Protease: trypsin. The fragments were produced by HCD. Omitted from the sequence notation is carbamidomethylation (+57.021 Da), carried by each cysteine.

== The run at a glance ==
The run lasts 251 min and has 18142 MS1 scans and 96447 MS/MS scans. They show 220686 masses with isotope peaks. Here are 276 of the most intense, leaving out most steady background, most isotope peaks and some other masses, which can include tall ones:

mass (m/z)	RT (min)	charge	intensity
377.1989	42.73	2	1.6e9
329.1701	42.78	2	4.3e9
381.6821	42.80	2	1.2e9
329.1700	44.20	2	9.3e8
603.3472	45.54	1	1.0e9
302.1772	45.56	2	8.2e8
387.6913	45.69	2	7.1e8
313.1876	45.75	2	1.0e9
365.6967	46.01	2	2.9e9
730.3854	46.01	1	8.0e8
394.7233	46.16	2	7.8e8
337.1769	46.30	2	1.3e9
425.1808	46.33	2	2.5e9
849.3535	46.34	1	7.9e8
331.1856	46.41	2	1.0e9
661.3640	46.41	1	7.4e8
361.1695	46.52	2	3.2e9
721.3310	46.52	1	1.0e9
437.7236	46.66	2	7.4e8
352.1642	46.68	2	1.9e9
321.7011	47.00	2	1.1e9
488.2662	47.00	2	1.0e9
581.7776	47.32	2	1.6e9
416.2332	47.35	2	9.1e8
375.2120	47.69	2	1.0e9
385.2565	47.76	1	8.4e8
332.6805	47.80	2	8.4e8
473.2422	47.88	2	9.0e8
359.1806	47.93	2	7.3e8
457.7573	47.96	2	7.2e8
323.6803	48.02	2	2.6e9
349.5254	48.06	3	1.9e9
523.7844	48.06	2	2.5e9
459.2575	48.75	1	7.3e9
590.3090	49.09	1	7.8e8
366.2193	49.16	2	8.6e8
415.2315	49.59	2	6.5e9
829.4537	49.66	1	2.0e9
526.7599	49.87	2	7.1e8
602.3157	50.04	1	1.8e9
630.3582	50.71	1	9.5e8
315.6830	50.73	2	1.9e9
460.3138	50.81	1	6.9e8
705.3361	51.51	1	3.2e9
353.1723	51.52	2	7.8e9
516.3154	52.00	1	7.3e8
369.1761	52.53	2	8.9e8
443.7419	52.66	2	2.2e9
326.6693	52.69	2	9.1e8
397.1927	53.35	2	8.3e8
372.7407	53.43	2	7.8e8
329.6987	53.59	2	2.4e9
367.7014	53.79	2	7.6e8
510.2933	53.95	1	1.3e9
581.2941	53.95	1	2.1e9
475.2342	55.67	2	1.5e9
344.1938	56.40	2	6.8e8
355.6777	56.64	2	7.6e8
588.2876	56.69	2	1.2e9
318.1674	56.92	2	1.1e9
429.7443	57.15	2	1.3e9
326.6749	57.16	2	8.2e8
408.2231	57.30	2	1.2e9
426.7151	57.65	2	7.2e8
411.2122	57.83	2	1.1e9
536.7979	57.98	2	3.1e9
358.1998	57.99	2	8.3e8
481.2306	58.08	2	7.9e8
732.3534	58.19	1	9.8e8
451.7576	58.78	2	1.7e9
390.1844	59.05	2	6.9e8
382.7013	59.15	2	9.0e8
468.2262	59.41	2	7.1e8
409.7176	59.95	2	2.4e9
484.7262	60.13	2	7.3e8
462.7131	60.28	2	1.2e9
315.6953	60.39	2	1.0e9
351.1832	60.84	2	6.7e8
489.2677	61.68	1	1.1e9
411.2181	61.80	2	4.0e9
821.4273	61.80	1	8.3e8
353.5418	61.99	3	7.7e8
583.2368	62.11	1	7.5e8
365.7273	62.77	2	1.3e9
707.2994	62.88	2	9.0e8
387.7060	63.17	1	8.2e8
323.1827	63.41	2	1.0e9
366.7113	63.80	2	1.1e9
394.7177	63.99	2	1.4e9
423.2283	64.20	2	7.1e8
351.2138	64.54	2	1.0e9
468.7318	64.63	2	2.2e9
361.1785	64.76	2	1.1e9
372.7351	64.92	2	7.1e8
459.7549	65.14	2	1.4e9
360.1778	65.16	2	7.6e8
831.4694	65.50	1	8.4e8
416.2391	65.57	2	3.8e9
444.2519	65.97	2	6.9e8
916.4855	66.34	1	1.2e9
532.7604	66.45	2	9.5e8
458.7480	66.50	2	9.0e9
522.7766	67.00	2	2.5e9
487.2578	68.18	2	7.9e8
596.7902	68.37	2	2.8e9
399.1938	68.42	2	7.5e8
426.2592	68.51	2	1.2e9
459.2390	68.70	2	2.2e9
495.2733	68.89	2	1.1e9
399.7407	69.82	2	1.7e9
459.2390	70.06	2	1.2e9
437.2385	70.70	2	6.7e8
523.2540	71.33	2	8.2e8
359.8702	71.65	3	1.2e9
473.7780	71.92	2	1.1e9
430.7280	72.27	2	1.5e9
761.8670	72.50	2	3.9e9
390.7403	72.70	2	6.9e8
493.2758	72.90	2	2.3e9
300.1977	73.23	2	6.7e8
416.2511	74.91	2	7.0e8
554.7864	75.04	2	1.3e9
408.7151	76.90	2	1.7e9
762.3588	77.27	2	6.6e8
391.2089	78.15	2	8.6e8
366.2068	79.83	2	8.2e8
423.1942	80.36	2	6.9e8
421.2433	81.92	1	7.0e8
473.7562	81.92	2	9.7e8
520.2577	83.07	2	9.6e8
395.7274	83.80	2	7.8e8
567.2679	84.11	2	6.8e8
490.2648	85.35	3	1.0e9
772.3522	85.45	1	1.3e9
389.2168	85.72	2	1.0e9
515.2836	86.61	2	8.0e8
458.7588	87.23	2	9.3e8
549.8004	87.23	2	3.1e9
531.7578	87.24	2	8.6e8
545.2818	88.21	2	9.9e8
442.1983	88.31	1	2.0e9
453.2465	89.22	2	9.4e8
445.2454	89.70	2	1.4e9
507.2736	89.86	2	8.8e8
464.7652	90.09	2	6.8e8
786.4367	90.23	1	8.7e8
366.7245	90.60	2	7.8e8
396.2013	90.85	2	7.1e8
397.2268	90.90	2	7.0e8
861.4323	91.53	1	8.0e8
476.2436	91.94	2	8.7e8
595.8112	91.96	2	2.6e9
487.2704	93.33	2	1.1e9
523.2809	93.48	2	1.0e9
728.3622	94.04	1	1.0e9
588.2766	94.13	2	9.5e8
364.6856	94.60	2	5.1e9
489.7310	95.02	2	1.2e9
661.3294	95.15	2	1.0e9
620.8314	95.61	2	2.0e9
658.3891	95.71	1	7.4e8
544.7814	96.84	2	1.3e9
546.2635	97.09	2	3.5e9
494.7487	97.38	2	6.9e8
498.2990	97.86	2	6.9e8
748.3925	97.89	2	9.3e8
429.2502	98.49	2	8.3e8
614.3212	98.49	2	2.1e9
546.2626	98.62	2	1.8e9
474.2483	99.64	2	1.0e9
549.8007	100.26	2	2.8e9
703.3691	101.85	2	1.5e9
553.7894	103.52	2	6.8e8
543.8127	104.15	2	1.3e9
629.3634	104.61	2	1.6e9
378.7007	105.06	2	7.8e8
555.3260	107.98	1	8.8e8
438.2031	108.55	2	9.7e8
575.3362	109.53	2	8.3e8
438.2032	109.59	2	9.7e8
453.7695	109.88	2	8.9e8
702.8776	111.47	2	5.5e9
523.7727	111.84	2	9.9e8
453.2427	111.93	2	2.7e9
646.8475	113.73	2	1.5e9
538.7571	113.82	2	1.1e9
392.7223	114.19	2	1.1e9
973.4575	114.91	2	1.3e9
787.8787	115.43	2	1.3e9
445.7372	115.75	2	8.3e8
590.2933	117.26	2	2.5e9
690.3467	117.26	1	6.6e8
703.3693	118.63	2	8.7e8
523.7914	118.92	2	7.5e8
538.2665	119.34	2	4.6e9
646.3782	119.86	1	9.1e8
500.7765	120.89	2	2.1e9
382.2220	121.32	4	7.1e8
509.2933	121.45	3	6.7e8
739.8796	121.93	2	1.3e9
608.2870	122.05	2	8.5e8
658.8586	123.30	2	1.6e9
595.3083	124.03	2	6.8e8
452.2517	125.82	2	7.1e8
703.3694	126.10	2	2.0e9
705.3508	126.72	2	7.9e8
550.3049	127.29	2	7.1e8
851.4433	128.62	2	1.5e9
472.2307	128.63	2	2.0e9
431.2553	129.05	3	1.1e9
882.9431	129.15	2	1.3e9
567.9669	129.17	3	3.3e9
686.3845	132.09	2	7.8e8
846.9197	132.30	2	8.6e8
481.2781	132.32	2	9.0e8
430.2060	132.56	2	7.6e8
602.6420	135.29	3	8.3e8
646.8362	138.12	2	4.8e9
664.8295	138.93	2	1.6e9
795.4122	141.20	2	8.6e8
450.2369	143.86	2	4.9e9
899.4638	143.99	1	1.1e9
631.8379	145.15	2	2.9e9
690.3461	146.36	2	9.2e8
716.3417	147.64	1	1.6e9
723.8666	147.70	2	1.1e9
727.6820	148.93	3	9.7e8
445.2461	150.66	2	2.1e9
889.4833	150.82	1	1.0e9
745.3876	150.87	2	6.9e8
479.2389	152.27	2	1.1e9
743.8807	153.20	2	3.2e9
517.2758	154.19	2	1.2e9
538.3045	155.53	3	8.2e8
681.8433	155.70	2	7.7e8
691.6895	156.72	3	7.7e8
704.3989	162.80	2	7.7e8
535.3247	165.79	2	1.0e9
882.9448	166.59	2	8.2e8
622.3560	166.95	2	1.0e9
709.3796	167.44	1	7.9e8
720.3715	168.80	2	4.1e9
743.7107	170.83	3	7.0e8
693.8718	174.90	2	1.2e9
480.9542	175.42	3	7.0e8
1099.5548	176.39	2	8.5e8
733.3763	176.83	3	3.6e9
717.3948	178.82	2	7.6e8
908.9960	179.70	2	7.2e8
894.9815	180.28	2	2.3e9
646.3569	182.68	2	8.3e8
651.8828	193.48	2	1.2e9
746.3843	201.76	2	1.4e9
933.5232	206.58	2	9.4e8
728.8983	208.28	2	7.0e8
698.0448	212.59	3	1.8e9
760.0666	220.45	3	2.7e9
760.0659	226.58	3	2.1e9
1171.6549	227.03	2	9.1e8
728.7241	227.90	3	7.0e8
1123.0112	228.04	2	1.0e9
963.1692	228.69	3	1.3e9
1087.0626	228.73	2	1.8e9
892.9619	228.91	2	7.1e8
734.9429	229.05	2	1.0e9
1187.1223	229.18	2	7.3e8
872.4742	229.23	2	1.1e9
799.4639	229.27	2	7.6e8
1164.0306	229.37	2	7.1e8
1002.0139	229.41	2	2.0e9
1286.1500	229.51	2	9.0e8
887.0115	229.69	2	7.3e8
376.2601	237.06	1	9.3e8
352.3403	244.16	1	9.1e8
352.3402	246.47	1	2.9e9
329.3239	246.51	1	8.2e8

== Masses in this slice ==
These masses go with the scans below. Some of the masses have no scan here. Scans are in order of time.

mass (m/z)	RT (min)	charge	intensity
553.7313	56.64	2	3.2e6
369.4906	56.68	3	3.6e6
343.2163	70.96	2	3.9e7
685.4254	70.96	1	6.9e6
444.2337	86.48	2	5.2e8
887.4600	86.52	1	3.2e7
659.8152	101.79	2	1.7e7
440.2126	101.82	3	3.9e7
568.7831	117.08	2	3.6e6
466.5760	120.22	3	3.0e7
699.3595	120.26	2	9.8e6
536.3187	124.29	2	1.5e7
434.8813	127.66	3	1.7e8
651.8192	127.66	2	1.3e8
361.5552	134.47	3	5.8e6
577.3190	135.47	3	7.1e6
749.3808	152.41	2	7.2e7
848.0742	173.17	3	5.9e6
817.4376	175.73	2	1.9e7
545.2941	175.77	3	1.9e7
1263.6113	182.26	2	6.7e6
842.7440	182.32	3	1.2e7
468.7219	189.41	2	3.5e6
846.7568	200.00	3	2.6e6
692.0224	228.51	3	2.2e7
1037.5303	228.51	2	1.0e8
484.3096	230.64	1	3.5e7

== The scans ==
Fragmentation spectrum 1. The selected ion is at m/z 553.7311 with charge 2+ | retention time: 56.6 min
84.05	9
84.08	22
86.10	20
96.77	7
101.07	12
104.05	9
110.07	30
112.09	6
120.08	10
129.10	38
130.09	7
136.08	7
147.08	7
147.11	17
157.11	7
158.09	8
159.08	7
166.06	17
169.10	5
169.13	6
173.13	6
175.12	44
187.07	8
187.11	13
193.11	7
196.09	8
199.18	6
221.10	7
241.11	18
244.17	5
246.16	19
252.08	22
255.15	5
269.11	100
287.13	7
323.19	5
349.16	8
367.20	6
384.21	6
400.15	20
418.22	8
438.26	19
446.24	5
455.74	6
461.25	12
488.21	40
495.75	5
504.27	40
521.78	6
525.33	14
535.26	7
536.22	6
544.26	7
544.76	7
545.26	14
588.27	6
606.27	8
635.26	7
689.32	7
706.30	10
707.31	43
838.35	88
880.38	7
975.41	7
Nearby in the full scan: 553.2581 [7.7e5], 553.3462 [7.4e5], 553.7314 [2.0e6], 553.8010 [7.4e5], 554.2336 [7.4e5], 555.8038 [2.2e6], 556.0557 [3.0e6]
Putative IDs:
* MHMTCAEAR, firm, 99%
Matched peaks: 84.05 Imm-E-H2O; 104.05 Imm-M; 110.07 Imm-H; 112.09 Imm-R-NH3; 157.11 y1-H2O; 158.09 y1-NH3; 175.12 y1; 241.11 a2; 246.16 y2; 269.11 b2; 400.15 b3; 446.24 y4; 488.21 y8^2+; 606.27 y5; 707.31 y6; 838.35 y7; 975.41 y8

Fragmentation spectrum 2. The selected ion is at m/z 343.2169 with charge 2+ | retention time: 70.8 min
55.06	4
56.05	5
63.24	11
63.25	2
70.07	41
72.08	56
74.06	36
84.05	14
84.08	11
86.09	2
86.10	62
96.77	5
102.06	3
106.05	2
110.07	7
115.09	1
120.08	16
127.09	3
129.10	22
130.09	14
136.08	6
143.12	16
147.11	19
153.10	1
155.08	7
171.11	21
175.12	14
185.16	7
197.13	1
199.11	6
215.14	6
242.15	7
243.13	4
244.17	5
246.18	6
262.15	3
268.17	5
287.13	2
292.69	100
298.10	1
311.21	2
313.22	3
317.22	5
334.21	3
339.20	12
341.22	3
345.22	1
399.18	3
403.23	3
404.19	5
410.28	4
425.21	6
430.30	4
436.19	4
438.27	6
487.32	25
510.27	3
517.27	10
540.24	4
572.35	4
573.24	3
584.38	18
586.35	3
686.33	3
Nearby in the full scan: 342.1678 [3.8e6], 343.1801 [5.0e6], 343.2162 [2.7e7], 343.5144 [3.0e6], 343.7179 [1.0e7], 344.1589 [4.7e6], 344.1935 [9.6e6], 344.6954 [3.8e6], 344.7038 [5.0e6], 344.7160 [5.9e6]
Putative IDs:
* TPGLAVK, firm, 99%
Matched peaks: 70.07 Imm-P; 72.08 Imm-V; 74.06 a1; 84.08 Imm-K-NH3; 86.10 Imm-L/I; 127.09 internal-PG-CO; 129.10 y1-H2O; 130.09 y1-NH3; 147.11 y1; 155.08 internal-PG; 171.11 a2; 199.11 b2; 242.15 internal-GLA; 244.17 y5^2+; 246.18 y2; 268.17 internal-PGL; 292.69 y6^2+; 317.22 y3; 334.21 parent-H2O^2+; 339.20 internal-PGLA; 341.22 internal-GLAV; 430.30 y4; 438.27 internal-PGLAV; 487.32 y5; 584.38 y6

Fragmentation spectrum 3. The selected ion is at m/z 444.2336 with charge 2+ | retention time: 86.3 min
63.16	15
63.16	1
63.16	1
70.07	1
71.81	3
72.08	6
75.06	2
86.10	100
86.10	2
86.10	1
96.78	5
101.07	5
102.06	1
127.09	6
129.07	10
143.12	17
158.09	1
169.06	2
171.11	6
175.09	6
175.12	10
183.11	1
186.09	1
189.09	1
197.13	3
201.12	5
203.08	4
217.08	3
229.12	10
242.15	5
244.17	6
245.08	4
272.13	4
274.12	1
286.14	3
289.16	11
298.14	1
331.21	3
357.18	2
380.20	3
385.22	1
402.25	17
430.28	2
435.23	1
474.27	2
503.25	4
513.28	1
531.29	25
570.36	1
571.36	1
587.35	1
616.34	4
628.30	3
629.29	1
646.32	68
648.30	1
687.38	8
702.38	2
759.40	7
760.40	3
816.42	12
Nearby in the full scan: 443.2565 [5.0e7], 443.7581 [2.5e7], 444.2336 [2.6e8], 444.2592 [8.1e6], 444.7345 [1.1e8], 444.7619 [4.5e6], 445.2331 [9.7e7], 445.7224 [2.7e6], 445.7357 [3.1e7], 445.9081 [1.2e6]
Putative IDs:
* AGLDEINR, firm, 99%
Matched peaks: 86.10 Imm-L/I; 101.07 a2; 102.06 Imm-E; 129.07 b2; 143.12 internal-GL-CO; 158.09 y1-NH3; 171.11 internal-GL; 175.12 y1; 201.12 internal-LD-CO; 217.08 internal-DE-CO; 229.12 internal-LD; 242.15 b3; 245.08 internal-DE; 272.13 y2-NH3; 286.14 internal-GLD; 289.16 y2; 357.18 b4; 380.20 y6^2+; 385.22 y3-NH3; 402.25 y3; 435.23 parent-H2O^2+; 513.28 y4-H2O; 531.29 y4; 628.30 y5-H2O; 629.29 y5-NH3; 646.32 y5; 759.40 y6; 816.42 y7

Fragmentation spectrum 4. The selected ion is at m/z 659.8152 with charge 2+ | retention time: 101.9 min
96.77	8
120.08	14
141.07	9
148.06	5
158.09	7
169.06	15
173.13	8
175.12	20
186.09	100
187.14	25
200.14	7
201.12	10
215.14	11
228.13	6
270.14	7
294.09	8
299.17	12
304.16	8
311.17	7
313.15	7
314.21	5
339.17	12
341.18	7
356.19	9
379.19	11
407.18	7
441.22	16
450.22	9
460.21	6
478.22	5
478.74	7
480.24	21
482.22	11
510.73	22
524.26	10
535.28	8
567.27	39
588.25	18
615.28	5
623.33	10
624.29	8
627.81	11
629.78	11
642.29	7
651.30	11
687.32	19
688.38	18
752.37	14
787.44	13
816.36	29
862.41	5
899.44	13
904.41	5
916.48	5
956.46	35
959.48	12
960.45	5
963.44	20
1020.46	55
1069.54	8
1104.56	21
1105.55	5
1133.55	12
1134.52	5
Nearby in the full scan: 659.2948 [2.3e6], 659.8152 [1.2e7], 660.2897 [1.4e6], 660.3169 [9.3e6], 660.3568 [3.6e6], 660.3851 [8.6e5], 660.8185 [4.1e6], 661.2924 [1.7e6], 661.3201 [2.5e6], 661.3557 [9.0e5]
Putative IDs:
* ANLGFEVM[+15.9949]HER, firm, 99%
Matched peaks: 120.08 Imm-F; 158.09 a2; 169.06 b2-NH3; 175.12 y1; 186.09 b2; 200.14 internal-NL-CO; 228.13 internal-NL; 299.17 b3; 304.16 y2; 339.17 b4-NH3; 356.19 b4; 441.22 y3; 450.22 y7-CH4SO^2+; 478.74 y8-CH4SO^2+; 482.22 y7^2+; 510.73 y8^2+; 524.26 y4-CH4SO; 535.28 y9-CH4SO^2+; 567.27 y9^2+; 588.25 y4; 615.28 b6-NH3; 623.33 y5-CH4SO; 624.29 y10^2+; 627.81 parent-CH4SO^2+; 651.30 parent-NH3^2+; 687.32 y5; 752.37 y6-CH4SO; 816.36 y6; 899.44 y7-CH4SO; 956.46 y8-CH4SO; 963.44 y7; 1020.46 y8; 1069.54 y9-CH4SO; 1133.55 y9

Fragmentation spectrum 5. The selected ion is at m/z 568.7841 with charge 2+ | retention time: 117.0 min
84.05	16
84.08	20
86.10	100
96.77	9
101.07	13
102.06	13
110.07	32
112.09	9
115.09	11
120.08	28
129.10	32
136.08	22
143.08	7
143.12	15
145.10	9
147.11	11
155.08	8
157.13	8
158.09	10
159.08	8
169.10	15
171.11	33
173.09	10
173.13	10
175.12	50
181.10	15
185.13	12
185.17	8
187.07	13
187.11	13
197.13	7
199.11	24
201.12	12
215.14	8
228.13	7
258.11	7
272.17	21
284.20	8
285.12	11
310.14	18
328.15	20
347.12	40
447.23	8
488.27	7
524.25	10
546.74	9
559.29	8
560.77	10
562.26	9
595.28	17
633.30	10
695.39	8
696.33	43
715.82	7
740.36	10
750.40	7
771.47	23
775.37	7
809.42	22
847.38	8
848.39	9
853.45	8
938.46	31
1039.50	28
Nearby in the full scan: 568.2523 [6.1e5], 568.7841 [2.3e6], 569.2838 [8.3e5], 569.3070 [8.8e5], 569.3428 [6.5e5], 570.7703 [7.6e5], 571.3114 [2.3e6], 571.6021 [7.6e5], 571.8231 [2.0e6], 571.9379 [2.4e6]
Putative IDs:
* PTEITAFSDR, firm, 99%
Matched peaks: 84.05 Imm-E-H2O; 86.10 Imm-L/I; 102.06 Imm-E; 112.09 Imm-R-NH3; 120.08 Imm-F; 145.10 internal-TA-CO; 155.08 internal-TA-H2O; 158.09 y1-NH3; 171.11 a2; 173.09 internal-TA; 175.12 y1; 181.10 b2-H2O; 197.13 internal-IT-H2O; 199.11 b2; 215.14 internal-IT; 310.14 b3-H2O; 328.15 b3; 524.25 y4; 595.28 y5; 696.33 y6; 809.42 y7; 938.46 y8; 1039.50 y9

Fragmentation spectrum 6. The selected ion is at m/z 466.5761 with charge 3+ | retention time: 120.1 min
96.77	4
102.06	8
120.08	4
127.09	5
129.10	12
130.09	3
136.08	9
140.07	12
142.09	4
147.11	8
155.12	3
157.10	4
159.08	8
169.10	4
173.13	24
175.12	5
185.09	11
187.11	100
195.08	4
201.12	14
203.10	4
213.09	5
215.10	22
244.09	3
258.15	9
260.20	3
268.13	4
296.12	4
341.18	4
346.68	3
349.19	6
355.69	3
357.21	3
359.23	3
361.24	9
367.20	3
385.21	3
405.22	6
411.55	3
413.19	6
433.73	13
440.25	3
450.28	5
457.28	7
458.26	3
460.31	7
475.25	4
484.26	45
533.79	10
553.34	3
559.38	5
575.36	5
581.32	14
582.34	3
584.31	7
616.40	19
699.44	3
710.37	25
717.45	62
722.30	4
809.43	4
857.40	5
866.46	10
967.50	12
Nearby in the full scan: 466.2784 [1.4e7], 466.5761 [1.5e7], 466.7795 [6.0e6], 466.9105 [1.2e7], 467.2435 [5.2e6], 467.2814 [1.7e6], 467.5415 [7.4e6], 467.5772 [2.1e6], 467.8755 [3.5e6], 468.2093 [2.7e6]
Putative IDs:
* ETTVTGVEMFRK, firm, 99%
Matched peaks: 102.06 a1; 120.08 Imm-F; 129.10 y1-H2O; 130.09 y1-NH3; 147.11 y1; 203.10 a2; 213.09 b2-H2O; 258.15 internal-VTG; 346.68 y5-H2O^2+; 355.69 y5^2+; 357.21 internal-VTGV; 405.22 y6^2+; 433.73 y7^2+; 450.28 y3; 475.25 y8-H2O^2+; 484.26 y8^2+; 533.79 y9^2+; 581.32 y4; 584.31 y10^2+; 710.37 y5; 809.43 y6; 866.46 y7; 967.50 y8

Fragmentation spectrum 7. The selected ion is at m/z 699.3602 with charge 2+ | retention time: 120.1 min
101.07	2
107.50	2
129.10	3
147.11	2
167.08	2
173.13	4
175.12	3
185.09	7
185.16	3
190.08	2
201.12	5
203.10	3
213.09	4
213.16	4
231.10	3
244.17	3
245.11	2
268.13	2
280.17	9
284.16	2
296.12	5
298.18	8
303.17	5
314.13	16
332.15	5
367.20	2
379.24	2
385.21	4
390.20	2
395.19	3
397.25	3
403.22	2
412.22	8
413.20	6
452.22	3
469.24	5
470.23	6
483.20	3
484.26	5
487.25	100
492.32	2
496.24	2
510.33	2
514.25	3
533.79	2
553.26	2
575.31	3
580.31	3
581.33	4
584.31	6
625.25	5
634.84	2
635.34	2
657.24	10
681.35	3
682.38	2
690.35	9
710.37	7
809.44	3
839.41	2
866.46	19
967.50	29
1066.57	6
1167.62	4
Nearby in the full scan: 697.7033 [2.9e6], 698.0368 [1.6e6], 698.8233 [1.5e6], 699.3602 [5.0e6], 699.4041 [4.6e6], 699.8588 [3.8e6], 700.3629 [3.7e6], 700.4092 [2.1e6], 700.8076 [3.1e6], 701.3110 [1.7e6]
The same neutral mass as scan 6, in a different charge state and at about the same time. The peaks in common include scan 6's y4, y5, y6, y7, y8, y8^2+, y9^2+ and y10^2+.
Putative IDs:
* ETTVTGVEMFRK, firm, 99%
Matched peaks: 129.10 y1-H2O; 147.11 y1; 203.10 a2; 213.09 b2-H2O; 231.10 b2; 314.13 b3-H2O; 332.15 b3; 403.22 internal-TTVT; 413.20 b4-H2O; 484.26 y8^2+; 514.25 b5-H2O; 533.79 y9^2+; 575.31 y10-H2O^2+; 581.33 y4; 584.31 y10^2+; 634.84 y11^2+; 635.34 y11^2+ iso1; 690.35 parent-H2O^2+; 710.37 y5; 809.44 y6; 866.46 y7; 967.50 y8; 1066.57 y9; 1167.62 y10

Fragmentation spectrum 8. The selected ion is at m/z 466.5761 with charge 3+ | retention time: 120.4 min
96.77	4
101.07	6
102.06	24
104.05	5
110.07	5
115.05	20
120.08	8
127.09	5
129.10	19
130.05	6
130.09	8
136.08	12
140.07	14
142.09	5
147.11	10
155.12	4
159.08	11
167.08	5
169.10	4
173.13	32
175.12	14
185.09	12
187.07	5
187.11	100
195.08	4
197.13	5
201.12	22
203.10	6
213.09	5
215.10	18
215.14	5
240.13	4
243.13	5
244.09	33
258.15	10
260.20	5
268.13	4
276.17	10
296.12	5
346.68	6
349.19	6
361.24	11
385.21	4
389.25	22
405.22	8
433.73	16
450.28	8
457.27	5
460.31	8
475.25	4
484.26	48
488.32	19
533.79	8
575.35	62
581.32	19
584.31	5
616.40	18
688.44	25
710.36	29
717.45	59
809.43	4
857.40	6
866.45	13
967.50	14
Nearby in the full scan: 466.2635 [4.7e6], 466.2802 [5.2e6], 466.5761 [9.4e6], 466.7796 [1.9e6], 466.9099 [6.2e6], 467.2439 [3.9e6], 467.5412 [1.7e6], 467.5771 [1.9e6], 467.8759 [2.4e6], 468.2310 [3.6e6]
The same precursor as scan 6 and at about the same time. The peaks in common include scan 6's y6, y6^2+, y7, y7^2+, y8, y8^2+, y9^2+ and y10^2+.
Putative IDs:
* ETTVTGVEMFRK, firm, 99%
Matched peaks: 102.06 a1; 104.05 Imm-M; 120.08 Imm-F; 129.10 y1-H2O; 130.09 y1-NH3; 147.11 y1; 203.10 a2; 213.09 b2-H2O; 240.13 internal-VTG-H2O; 258.15 internal-VTG; 346.68 y5-H2O^2+; 405.22 y6^2+; 433.73 y7^2+; 450.28 y3; 475.25 y8-H2O^2+; 484.26 y8^2+; 533.79 y9^2+; 581.32 y4; 584.31 y10^2+; 710.36 y5; 809.43 y6; 866.45 y7; 967.50 y8

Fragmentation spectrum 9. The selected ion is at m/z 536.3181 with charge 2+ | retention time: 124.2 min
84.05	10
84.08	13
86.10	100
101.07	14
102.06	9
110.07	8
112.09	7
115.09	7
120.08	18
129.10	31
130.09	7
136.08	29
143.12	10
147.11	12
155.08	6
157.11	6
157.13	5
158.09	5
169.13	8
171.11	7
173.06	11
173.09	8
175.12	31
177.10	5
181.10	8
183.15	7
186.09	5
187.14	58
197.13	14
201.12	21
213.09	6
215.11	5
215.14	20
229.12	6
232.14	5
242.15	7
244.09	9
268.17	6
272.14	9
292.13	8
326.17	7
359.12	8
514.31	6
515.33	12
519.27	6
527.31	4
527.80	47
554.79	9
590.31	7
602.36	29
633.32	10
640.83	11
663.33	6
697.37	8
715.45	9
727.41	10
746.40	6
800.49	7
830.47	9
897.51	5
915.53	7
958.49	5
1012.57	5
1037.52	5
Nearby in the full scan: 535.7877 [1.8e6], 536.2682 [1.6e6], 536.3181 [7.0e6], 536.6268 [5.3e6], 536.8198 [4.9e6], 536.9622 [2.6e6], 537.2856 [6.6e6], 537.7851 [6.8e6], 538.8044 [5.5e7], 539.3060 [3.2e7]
Putative IDs:
* RDAITGLIGR, firm, 99%
Matched peaks: 86.10 Imm-L/I; 112.09 Imm-R-NH3; 157.11 y1-H2O; 158.09 y1-NH3; 175.12 y1; 215.11 y2-NH3; 232.14 y2; 272.14 b2; 515.33 y5; 527.31 parent-H2O^2+; 527.80 parent-NH3^2+; 727.41 b7; 800.49 y8; 915.53 y9

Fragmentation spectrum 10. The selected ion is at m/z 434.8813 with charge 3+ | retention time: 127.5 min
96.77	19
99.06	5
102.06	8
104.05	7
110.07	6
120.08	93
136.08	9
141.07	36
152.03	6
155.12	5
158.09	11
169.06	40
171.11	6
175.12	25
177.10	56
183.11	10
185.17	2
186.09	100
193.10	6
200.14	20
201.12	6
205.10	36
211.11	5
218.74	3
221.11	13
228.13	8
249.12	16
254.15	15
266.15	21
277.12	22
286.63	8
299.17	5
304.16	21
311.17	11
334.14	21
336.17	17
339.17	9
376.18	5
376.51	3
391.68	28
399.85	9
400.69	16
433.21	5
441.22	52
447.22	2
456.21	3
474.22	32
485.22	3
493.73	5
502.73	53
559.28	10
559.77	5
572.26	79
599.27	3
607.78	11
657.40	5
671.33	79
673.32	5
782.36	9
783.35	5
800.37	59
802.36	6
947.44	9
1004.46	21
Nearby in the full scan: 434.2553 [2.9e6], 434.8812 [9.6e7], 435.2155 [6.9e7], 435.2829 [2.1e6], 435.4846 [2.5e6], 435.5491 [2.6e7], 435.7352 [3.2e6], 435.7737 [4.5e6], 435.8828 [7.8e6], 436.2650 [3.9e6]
Compared with scan 4, this peptide measures about 15.99 Da lighter. The peaks in common include that scan's b2, b3, y1, y2 and y3. Shifted by that mass, divided by the ion's charge: that scan's y4 to 572.26, y5 to 671.33, y6 to 800.37, y7 to 947.44, y7^2+ to 474.22.
Putative IDs:
* ANLGFEVMHER, firm, 99%
Matched peaks: 102.06 Imm-E; 104.05 Imm-M; 110.07 Imm-H; 120.08 Imm-F; 158.09 a2; 169.06 b2-NH3; 171.11 internal-LG; 175.12 y1; 177.10 internal-GF-CO; 186.09 b2; 200.14 internal-NL-CO; 205.10 internal-GF; 221.11 y3^2+; 228.13 internal-NL; 249.12 internal-FE-CO; 277.12 internal-FE; 286.63 y4^2+; 299.17 b3; 304.16 y2; 334.14 internal-GFE; 336.17 y5^2+; 339.17 b4-NH3; 376.18 internal-FEV; 391.68 y6-H2O^2+; 400.69 y6^2+; 433.21 internal-GFEV; 441.22 y3; 447.22 internal-LGFE; 474.22 y7^2+; 493.73 y8-H2O^2+; 502.73 y8^2+; 559.28 y9^2+; 572.26 y4; 607.78 y10-NH3^2+; 671.33 y5; 782.36 y6-H2O; 783.35 y6-NH3; 800.37 y6; 947.44 y7; 1004.46 y8

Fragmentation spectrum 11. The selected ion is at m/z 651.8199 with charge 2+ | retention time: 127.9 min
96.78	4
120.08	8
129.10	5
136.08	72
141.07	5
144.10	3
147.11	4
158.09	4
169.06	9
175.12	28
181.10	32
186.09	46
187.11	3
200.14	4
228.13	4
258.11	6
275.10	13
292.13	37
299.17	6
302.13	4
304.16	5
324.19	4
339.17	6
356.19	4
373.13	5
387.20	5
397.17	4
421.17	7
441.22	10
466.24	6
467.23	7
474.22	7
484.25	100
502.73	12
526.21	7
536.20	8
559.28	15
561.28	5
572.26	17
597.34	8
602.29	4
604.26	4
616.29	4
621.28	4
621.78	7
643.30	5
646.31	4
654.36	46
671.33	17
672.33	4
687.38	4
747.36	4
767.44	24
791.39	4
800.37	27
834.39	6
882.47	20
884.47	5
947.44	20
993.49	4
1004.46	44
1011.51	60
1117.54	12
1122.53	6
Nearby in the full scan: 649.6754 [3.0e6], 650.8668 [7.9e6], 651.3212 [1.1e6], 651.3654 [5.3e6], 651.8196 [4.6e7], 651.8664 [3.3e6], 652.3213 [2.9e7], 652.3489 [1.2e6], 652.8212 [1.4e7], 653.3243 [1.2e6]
Same neutral mass as scan 10, at another charge and at about the same time. Recurring here: scan 10's y4, y5, y6, y7, y7^2+, y8, y8^2+ and y9^2+.
Putative IDs:
* ANLGFEVMHER, firm, 99%
Matched peaks: 120.08 Imm-F; 158.09 a2; 169.06 b2-NH3; 175.12 y1; 186.09 b2; 299.17 b3; 304.16 y2; 339.17 b4-NH3; 356.19 b4; 441.22 y3; 474.22 y7^2+; 502.73 y8^2+; 559.28 y9^2+; 572.26 y4; 616.29 y10^2+; 643.30 parent-NH3^2+; 671.33 y5; 800.37 y6; 947.44 y7; 1004.46 y8; 1117.54 y9

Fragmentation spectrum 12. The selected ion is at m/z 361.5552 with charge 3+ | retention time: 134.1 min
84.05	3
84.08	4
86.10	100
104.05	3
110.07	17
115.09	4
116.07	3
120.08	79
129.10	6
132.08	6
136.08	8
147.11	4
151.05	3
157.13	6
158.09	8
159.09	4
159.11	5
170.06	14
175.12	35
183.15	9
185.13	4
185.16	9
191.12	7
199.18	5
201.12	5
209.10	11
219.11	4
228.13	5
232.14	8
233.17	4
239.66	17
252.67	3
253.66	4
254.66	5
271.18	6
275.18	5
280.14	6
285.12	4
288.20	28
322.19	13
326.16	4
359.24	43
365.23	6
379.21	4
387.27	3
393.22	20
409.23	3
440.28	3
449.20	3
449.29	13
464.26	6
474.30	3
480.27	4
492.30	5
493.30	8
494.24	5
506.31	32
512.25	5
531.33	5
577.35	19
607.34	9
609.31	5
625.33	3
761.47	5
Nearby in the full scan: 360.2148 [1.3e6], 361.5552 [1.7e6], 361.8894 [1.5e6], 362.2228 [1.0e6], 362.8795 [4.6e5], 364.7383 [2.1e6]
Putative IDs:
* LAHAIAFALR, firm, 99%
Matched peaks: 86.10 Imm-L/I; 110.07 Imm-H; 120.08 Imm-F; 157.13 a2; 158.09 y1-NH3; 175.12 y1; 185.13 b2; 191.12 internal-AF-CO; 209.10 internal-AH; 219.11 internal-AF; 253.66 b5^2+; 271.18 y2-NH3; 280.14 internal-AHA; 288.20 y2; 322.19 b3; 359.24 y3; 365.23 a4; 393.22 b4; 506.31 b5; 577.35 b6; 761.47 y7

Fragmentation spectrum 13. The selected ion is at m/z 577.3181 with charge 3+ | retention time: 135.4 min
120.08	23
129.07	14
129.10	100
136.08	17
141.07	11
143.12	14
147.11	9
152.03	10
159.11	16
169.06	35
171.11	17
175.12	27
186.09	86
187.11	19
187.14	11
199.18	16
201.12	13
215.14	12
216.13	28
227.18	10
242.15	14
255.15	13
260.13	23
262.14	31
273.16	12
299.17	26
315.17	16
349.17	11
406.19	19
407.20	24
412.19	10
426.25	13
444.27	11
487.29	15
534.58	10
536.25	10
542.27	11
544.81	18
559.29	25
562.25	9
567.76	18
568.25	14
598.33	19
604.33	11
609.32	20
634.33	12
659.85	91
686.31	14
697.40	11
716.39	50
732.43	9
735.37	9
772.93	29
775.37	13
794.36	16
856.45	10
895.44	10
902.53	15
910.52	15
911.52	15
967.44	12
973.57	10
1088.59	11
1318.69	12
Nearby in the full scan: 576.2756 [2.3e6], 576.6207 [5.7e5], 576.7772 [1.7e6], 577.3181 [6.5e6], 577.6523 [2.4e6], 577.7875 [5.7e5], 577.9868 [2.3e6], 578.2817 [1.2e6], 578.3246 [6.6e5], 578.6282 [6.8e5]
Putative IDs:
* GQLITEDAGLKLENTK, firm, 99%
Matched peaks: 129.10 y1-H2O; 147.11 y1; 169.06 b2-NH3; 186.09 b2; 242.15 internal-AGL; 299.17 b3; 487.29 y9^2+; 544.81 y10^2+; 604.33 y5; 609.32 y11^2+; 659.85 y12^2+; 716.39 y13^2+; 732.43 y6; 772.93 y14^2+; 902.53 y8; 973.57 y9; 1088.59 y10; 1318.69 y12

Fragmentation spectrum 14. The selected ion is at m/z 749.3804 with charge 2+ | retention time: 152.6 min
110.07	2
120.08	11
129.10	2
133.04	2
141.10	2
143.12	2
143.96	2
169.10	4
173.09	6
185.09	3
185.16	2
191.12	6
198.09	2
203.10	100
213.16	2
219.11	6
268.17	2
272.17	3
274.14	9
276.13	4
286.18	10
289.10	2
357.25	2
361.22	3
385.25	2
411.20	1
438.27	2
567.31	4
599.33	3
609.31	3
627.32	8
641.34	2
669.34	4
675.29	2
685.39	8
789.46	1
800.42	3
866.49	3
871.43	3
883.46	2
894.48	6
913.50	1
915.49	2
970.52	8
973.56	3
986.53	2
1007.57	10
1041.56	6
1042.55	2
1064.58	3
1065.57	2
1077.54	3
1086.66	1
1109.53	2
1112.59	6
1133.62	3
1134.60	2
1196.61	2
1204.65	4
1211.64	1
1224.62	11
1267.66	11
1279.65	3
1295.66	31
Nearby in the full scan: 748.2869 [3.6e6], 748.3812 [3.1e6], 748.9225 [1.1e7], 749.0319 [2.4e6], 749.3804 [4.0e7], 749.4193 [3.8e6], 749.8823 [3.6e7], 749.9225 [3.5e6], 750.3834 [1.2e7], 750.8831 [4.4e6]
Putative IDs:
* FAGITHPGLIGCAPS, firm, 99%
Matched peaks: 110.07 Imm-H; 120.08 Imm-F; 133.04 Imm-C(cam); 141.10 internal-AP-CO; 169.10 internal-AP; 185.09 y2-H2O; 191.12 a2; 203.10 y2; 219.11 b2; 268.17 internal-PGL; 274.14 y3; 276.13 b3; 289.10 internal-GCA; 438.27 internal-PGLIG; 599.33 a6; 609.31 b6-H2O; 627.32 b6; 866.49 a9; 871.43 y9; 894.48 b9; 1007.57 b10; 1064.58 b11; 1224.62 b12; 1267.66 a13; 1279.65 y13; 1295.66 b13

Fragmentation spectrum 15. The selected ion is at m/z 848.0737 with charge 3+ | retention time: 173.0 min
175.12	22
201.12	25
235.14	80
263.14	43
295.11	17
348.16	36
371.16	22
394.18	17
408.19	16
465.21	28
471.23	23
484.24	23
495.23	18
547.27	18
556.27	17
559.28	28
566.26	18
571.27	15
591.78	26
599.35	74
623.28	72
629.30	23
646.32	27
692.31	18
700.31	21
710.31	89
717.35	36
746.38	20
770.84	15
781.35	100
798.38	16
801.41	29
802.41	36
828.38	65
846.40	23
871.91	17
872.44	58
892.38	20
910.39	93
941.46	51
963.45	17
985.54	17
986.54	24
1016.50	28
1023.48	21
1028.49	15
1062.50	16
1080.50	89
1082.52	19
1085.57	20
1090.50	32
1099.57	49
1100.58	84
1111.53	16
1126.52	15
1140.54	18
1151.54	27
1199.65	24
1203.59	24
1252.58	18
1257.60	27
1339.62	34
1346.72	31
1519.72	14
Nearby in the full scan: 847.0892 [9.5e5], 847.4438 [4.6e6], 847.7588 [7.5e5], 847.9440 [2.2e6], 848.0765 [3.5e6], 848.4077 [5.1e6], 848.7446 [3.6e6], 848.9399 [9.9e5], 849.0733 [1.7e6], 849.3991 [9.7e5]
Putative IDs:
* VYP[+15.9949]AADLSEQISTAGLEASGTGNM[+15.9949]K, fair, 65%
Matched peaks: 201.12 internal-LS; 235.14 a2; 263.14 b2; 371.16 internal-P[+15.9949]AAD; 408.19 y3; 465.21 y4; 484.24 internal-P[+15.9949]AADL; 559.28 y6-CH4SO; 566.26 y5; 571.27 internal-P[+15.9949]AADLS; 623.28 y6; 646.32 y7-CH4SO; 692.31 y7-H2O; 710.31 y7; 717.35 y8-CH4SO; 746.38 b7; 781.35 y8; 846.40 y17-H2O^2+; 892.38 y9-H2O; 910.39 y9; 1016.50 y11-CH4SO; 1023.48 y10; 1062.50 y11-H2O; 1080.50 y11; 1090.50 b10; 1140.54 y23^2+; 1151.54 y12; 1203.59 b11; 1252.58 y13; 1339.62 y14; 1519.72 b15

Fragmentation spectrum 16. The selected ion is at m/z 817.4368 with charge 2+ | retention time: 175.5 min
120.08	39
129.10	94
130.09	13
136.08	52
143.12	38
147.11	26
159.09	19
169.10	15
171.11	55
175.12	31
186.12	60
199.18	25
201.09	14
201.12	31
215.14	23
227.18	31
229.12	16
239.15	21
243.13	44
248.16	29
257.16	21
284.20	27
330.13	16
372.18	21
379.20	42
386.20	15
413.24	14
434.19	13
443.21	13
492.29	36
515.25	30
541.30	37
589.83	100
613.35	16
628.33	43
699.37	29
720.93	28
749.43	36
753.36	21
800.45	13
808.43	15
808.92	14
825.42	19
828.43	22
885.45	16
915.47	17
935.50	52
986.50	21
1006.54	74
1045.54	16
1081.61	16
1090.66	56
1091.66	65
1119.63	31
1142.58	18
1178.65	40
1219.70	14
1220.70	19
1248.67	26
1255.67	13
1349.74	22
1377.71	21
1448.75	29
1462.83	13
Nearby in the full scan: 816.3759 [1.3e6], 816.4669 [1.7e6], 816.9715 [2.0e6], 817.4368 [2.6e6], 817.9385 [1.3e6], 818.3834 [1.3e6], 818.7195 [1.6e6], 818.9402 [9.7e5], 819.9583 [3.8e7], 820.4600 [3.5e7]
Putative IDs:
* GKAEEIAWSAVIMTK, firm, 99%
Matched peaks: 129.10 y1-H2O; 130.09 y1-NH3; 147.11 y1; 159.09 Imm-W; 169.10 b2-NH3; 186.12 b2; 239.15 b3-H2O; 248.16 y2; 257.16 b3; 284.20 internal-AVI; 330.13 internal-AEE; 372.18 internal-EEI; 379.20 y3; 386.20 b4; 443.21 internal-AEEI; 492.29 y4; 515.25 b5; 628.33 b6; 699.37 b7; 749.43 y7; 808.43 parent-H2O^2+; 808.92 parent-NH3^2+; 885.45 b8; 935.50 y8; 1006.54 y9; 1119.63 y10; 1142.58 b11; 1248.67 y11; 1255.67 b12; 1377.71 y12; 1448.75 y13

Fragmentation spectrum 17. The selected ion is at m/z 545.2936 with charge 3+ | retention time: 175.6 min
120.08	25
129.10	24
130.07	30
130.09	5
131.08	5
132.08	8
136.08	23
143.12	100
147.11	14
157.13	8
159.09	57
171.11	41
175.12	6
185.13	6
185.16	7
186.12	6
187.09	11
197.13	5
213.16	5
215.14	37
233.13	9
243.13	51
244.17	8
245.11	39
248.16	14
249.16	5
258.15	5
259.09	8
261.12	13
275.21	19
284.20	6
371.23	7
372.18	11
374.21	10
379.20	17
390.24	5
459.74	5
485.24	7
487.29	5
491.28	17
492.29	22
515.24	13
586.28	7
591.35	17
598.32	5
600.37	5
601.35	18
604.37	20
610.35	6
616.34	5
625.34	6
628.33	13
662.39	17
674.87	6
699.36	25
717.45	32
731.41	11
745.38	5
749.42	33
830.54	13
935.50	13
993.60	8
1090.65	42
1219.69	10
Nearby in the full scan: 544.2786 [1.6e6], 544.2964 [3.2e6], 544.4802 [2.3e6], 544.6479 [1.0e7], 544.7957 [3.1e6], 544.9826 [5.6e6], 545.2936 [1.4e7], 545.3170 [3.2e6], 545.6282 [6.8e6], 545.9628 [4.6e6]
The same neutral mass as scan 16, in a different charge state and at about the same time. Shared peaks include scan 16's b6, b7, y1, y2, y3, y4, y7 and y8.
Putative IDs:
* GKAEEIAWSAVIMTK, firm, 99%
Matched peaks: 120.08 b3-H2O^2+; 129.10 y1-H2O; 130.09 y1-NH3; 147.11 y1; 159.09 Imm-W; 186.12 b2; 248.16 y2; 258.15 internal-SAV; 284.20 internal-AVI; 371.23 internal-SAVI; 372.18 internal-EEI; 379.20 y3; 459.74 y8-NH3^2+; 492.29 y4; 515.24 b5; 591.35 y5; 628.33 b6; 662.39 y6; 699.36 b7; 731.41 y7-H2O; 749.42 y7; 935.50 y8

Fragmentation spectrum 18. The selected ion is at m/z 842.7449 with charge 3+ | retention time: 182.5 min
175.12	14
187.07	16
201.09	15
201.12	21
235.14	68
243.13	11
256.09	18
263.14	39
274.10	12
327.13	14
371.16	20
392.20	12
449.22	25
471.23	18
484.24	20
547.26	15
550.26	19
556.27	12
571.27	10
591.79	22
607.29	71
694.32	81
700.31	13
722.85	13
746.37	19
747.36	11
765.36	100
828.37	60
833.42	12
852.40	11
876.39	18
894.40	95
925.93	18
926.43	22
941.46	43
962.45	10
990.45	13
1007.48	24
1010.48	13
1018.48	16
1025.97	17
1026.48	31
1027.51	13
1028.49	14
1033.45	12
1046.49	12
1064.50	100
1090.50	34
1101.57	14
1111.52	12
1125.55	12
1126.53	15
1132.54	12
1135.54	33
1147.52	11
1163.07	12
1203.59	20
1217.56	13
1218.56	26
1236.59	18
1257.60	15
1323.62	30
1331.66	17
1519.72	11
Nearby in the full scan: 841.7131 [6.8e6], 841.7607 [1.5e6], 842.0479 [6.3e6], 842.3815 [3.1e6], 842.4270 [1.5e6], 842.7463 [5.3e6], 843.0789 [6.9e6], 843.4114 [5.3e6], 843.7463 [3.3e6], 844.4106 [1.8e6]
Putative IDs:
* VYP[+15.9949]AADLSEQISTAGLEASGTGNMK, fair, 70%
Matched peaks: 187.07 internal-AD; 201.09 internal-EA; 201.12 internal-LS; 235.14 a2; 243.13 internal-LE; 263.14 b2; 371.16 internal-P[+15.9949]AAD; 392.20 y3; 449.22 y4; 484.24 internal-P[+15.9949]AADL; 550.26 y5; 607.29 y6; 694.32 y7; 746.37 b7; 765.36 y8; 876.39 y9-H2O; 894.40 y9; 962.45 b9; 990.45 y10-NH3; 1007.48 y10; 1046.49 y11-H2O; 1064.50 y11; 1090.50 b10; 1132.54 y23^2+; 1135.54 y12; 1203.59 b11; 1236.59 y13; 1323.62 y14; 1519.72 b15

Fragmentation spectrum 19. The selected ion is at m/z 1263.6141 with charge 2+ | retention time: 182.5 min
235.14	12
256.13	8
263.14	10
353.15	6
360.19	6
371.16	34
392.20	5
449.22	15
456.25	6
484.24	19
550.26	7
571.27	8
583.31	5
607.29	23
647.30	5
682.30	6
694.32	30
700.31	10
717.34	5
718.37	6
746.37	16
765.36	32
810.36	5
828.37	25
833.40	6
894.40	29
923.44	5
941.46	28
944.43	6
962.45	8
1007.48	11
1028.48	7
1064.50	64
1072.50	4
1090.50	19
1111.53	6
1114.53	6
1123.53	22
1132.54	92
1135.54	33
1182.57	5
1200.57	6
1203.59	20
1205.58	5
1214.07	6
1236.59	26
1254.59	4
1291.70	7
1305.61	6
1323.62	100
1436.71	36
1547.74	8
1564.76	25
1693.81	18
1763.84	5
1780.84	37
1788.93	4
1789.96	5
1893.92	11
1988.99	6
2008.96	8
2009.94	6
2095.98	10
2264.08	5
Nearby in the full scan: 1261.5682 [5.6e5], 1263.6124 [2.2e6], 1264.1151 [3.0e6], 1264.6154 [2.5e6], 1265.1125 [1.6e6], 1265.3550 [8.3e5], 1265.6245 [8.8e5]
Putative IDs: unknown

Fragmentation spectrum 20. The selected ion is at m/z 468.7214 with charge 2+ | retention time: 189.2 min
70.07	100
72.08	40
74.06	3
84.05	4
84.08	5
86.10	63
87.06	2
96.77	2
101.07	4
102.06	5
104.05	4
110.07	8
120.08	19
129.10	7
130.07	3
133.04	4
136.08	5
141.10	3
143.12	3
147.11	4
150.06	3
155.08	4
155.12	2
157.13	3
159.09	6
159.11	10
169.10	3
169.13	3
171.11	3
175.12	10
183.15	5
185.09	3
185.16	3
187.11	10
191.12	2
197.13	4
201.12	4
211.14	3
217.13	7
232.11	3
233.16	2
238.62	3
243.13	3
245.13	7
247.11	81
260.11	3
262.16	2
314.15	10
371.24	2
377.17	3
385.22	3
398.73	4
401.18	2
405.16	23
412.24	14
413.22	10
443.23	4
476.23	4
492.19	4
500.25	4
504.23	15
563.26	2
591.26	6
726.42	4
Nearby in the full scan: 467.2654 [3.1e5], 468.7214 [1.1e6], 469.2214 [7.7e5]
Putative IDs:
* VSPFCVPM, good, 95%
Matched peaks: 70.07 Imm-P; 72.08 Imm-V; 104.05 Imm-M; 120.08 Imm-F; 133.04 Imm-C(cam); 150.06 y1; 159.11 a2; 169.10 b2-H2O; 169.13 internal-VP-CO; 185.09 internal-SP; 187.11 b2; 197.13 internal-VP; 217.13 internal-PF-CO; 232.11 internal-CV-CO; 245.13 internal-PF; 247.11 y2; 260.11 internal-CV; 405.16 internal-PFC; 413.22 b4-H2O; 492.19 internal-SPFC; 504.23 internal-PFCV; 563.26 a5; 591.26 b5

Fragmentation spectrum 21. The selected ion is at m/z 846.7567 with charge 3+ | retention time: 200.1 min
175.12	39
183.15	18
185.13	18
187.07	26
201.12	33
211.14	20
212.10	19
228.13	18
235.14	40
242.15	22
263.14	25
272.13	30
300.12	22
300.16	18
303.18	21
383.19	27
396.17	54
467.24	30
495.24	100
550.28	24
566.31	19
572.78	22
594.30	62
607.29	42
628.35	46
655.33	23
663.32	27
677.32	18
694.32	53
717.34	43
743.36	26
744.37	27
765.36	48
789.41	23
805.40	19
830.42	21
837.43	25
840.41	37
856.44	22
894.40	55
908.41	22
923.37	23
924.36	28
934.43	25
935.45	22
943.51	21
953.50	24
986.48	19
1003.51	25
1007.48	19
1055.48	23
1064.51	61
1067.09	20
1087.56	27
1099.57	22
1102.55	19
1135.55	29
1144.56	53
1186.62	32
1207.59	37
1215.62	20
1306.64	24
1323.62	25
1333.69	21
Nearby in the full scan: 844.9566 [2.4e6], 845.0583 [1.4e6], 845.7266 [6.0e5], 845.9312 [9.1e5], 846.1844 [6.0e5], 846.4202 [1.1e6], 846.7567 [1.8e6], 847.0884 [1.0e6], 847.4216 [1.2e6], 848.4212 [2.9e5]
Putative IDs: unassigned

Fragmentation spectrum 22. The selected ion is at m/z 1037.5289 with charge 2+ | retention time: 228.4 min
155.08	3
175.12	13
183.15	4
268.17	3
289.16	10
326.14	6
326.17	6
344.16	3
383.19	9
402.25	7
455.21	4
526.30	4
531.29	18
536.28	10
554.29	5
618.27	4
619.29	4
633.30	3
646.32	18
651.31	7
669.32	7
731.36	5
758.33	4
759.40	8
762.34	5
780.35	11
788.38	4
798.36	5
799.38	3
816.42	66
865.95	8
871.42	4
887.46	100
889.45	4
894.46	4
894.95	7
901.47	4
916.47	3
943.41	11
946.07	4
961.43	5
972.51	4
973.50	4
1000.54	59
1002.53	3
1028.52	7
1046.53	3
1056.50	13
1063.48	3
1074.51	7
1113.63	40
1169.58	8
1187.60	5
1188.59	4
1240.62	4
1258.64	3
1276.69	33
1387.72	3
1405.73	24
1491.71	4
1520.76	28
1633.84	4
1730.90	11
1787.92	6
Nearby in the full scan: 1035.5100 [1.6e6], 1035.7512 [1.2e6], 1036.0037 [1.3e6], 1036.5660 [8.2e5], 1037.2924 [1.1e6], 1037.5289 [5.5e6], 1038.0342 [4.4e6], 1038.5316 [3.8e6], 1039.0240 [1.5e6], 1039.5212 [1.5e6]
Against scan 3, this peptide measures about 1186.59 Da heavier. Shared peaks include that scan's y1, y2, y3, y4, y5, y6 and y7. Moved by the same mass, divided by the ion's charge: scan 3's y6^2+ to 973.50 (y18^2+ here).
Putative IDs:
* AGGTGPLDEYLIAGLDEINR, firm, 99%
Matched peaks: 155.08 internal-GP; 175.12 y1; 268.17 internal-GPL; 289.16 y2; 326.14 b5-H2O; 326.17 internal-PLD; 344.16 b5; 383.19 internal-GPLD; 402.25 y3; 455.21 internal-PLDE; 526.30 a7; 531.29 y4; 536.28 b7-H2O; 554.29 b7; 618.27 internal-PLDEY; 646.32 y5; 651.31 b8-H2O; 669.32 b8; 731.36 internal-PLDEYL; 759.40 y6; 780.35 b9-H2O; 798.36 b9; 816.42 y7; 865.95 y15^2+; 887.46 y8; 894.46 y16^2+; 943.41 b10-H2O; 961.43 b10; 973.50 y18^2+; 1000.54 y9; 1028.52 parent-H2O^2+; 1056.50 b11-H2O; 1074.51 b11; 1113.63 y10; 1169.58 b12-H2O; 1187.60 b12; 1240.62 b13-H2O; 1258.64 b13; 1276.69 y11; 1387.72 y12-H2O; 1405.73 y12; 1520.76 y13; 1633.84 y14; 1730.90 y15; 1787.92 y16

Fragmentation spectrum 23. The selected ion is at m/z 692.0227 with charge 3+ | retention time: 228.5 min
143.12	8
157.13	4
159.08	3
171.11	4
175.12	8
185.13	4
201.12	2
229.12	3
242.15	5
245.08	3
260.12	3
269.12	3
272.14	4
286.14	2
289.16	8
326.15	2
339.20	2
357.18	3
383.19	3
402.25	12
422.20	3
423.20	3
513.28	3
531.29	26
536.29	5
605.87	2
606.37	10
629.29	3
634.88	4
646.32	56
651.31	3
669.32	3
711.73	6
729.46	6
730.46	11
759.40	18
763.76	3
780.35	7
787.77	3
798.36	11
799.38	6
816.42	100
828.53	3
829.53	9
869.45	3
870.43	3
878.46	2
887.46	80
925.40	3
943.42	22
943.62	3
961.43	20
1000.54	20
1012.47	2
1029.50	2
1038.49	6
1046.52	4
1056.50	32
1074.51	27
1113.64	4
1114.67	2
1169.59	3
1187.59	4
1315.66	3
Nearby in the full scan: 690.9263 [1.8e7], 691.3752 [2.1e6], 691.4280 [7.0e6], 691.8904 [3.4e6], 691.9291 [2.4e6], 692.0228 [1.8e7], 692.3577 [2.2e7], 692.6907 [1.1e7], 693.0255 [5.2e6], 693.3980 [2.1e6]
The same neutral mass as scan 22, at another charge and at about the same time. The peaks in common include scan 22's y2, y3, y4, y5, y6, y7, y8 and y9.
Putative IDs:
* AGGTGPLDEYLIAGLDEINR, firm, 99%
Matched peaks: 143.12 internal-GL-CO; 157.13 internal-IA-CO; 159.08 internal-GT; 171.11 internal-GL; 175.12 y1; 185.13 internal-IA; 201.12 internal-LD-CO; 229.12 internal-LD; 242.15 internal-IAG; 245.08 internal-DE; 269.12 b4-H2O; 272.14 y2-NH3; 286.14 internal-GLD; 289.16 y2; 326.15 b5-H2O; 357.18 internal-EIN; 383.19 internal-GPLD; 402.25 y3; 513.28 y4-H2O; 531.29 y4; 536.29 b7-H2O; 629.29 y5-NH3; 646.32 y5; 651.31 b8-H2O; 669.32 b8; 759.40 y6; 780.35 b9-H2O; 798.36 b9; 816.42 y7; 869.45 y8-H2O; 870.43 y8-NH3; 887.46 y8; 943.42 b10-H2O; 961.43 b10; 1000.54 y9; 1046.52 a11; 1056.50 b11-H2O; 1074.51 b11; 1169.59 b12-H2O; 1187.59 b12; 1315.66 b14

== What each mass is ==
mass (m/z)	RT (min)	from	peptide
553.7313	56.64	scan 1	MHMTCAEAR
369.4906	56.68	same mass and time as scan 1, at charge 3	MHMTCAEAR
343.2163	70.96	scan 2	TPGLAVK
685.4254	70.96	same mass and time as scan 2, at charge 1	TPGLAVK
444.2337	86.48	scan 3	AGLDEINR
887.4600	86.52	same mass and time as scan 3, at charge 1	AGLDEINR
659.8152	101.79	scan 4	ANLGFEVM[+15.9949]HER
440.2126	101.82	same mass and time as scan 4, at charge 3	ANLGFEVM[+15.9949]HER
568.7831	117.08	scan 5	PTEITAFSDR
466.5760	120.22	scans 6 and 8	ETTVTGVEMFRK
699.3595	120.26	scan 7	ETTVTGVEMFRK
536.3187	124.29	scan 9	RDAITGLIGR
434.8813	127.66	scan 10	ANLGFEVMHER
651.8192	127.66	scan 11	ANLGFEVMHER
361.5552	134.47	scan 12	LAHAIAFALR
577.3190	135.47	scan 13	GQLITEDAGLKLENTK
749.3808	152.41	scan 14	FAGITHPGLIGCAPS
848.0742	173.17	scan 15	VYP[+15.9949]AADLSEQISTAGLEASGTGNM[+15.9949]K (uncertain)
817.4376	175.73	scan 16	GKAEEIAWSAVIMTK
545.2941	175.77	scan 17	GKAEEIAWSAVIMTK
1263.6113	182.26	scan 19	no label
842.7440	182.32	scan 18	VYP[+15.9949]AADLSEQISTAGLEASGTGNMK (uncertain)
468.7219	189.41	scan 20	VSPFCVPM
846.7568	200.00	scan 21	no label
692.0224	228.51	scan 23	AGGTGPLDEYLIAGLDEINR
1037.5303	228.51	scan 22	AGGTGPLDEYLIAGLDEINR
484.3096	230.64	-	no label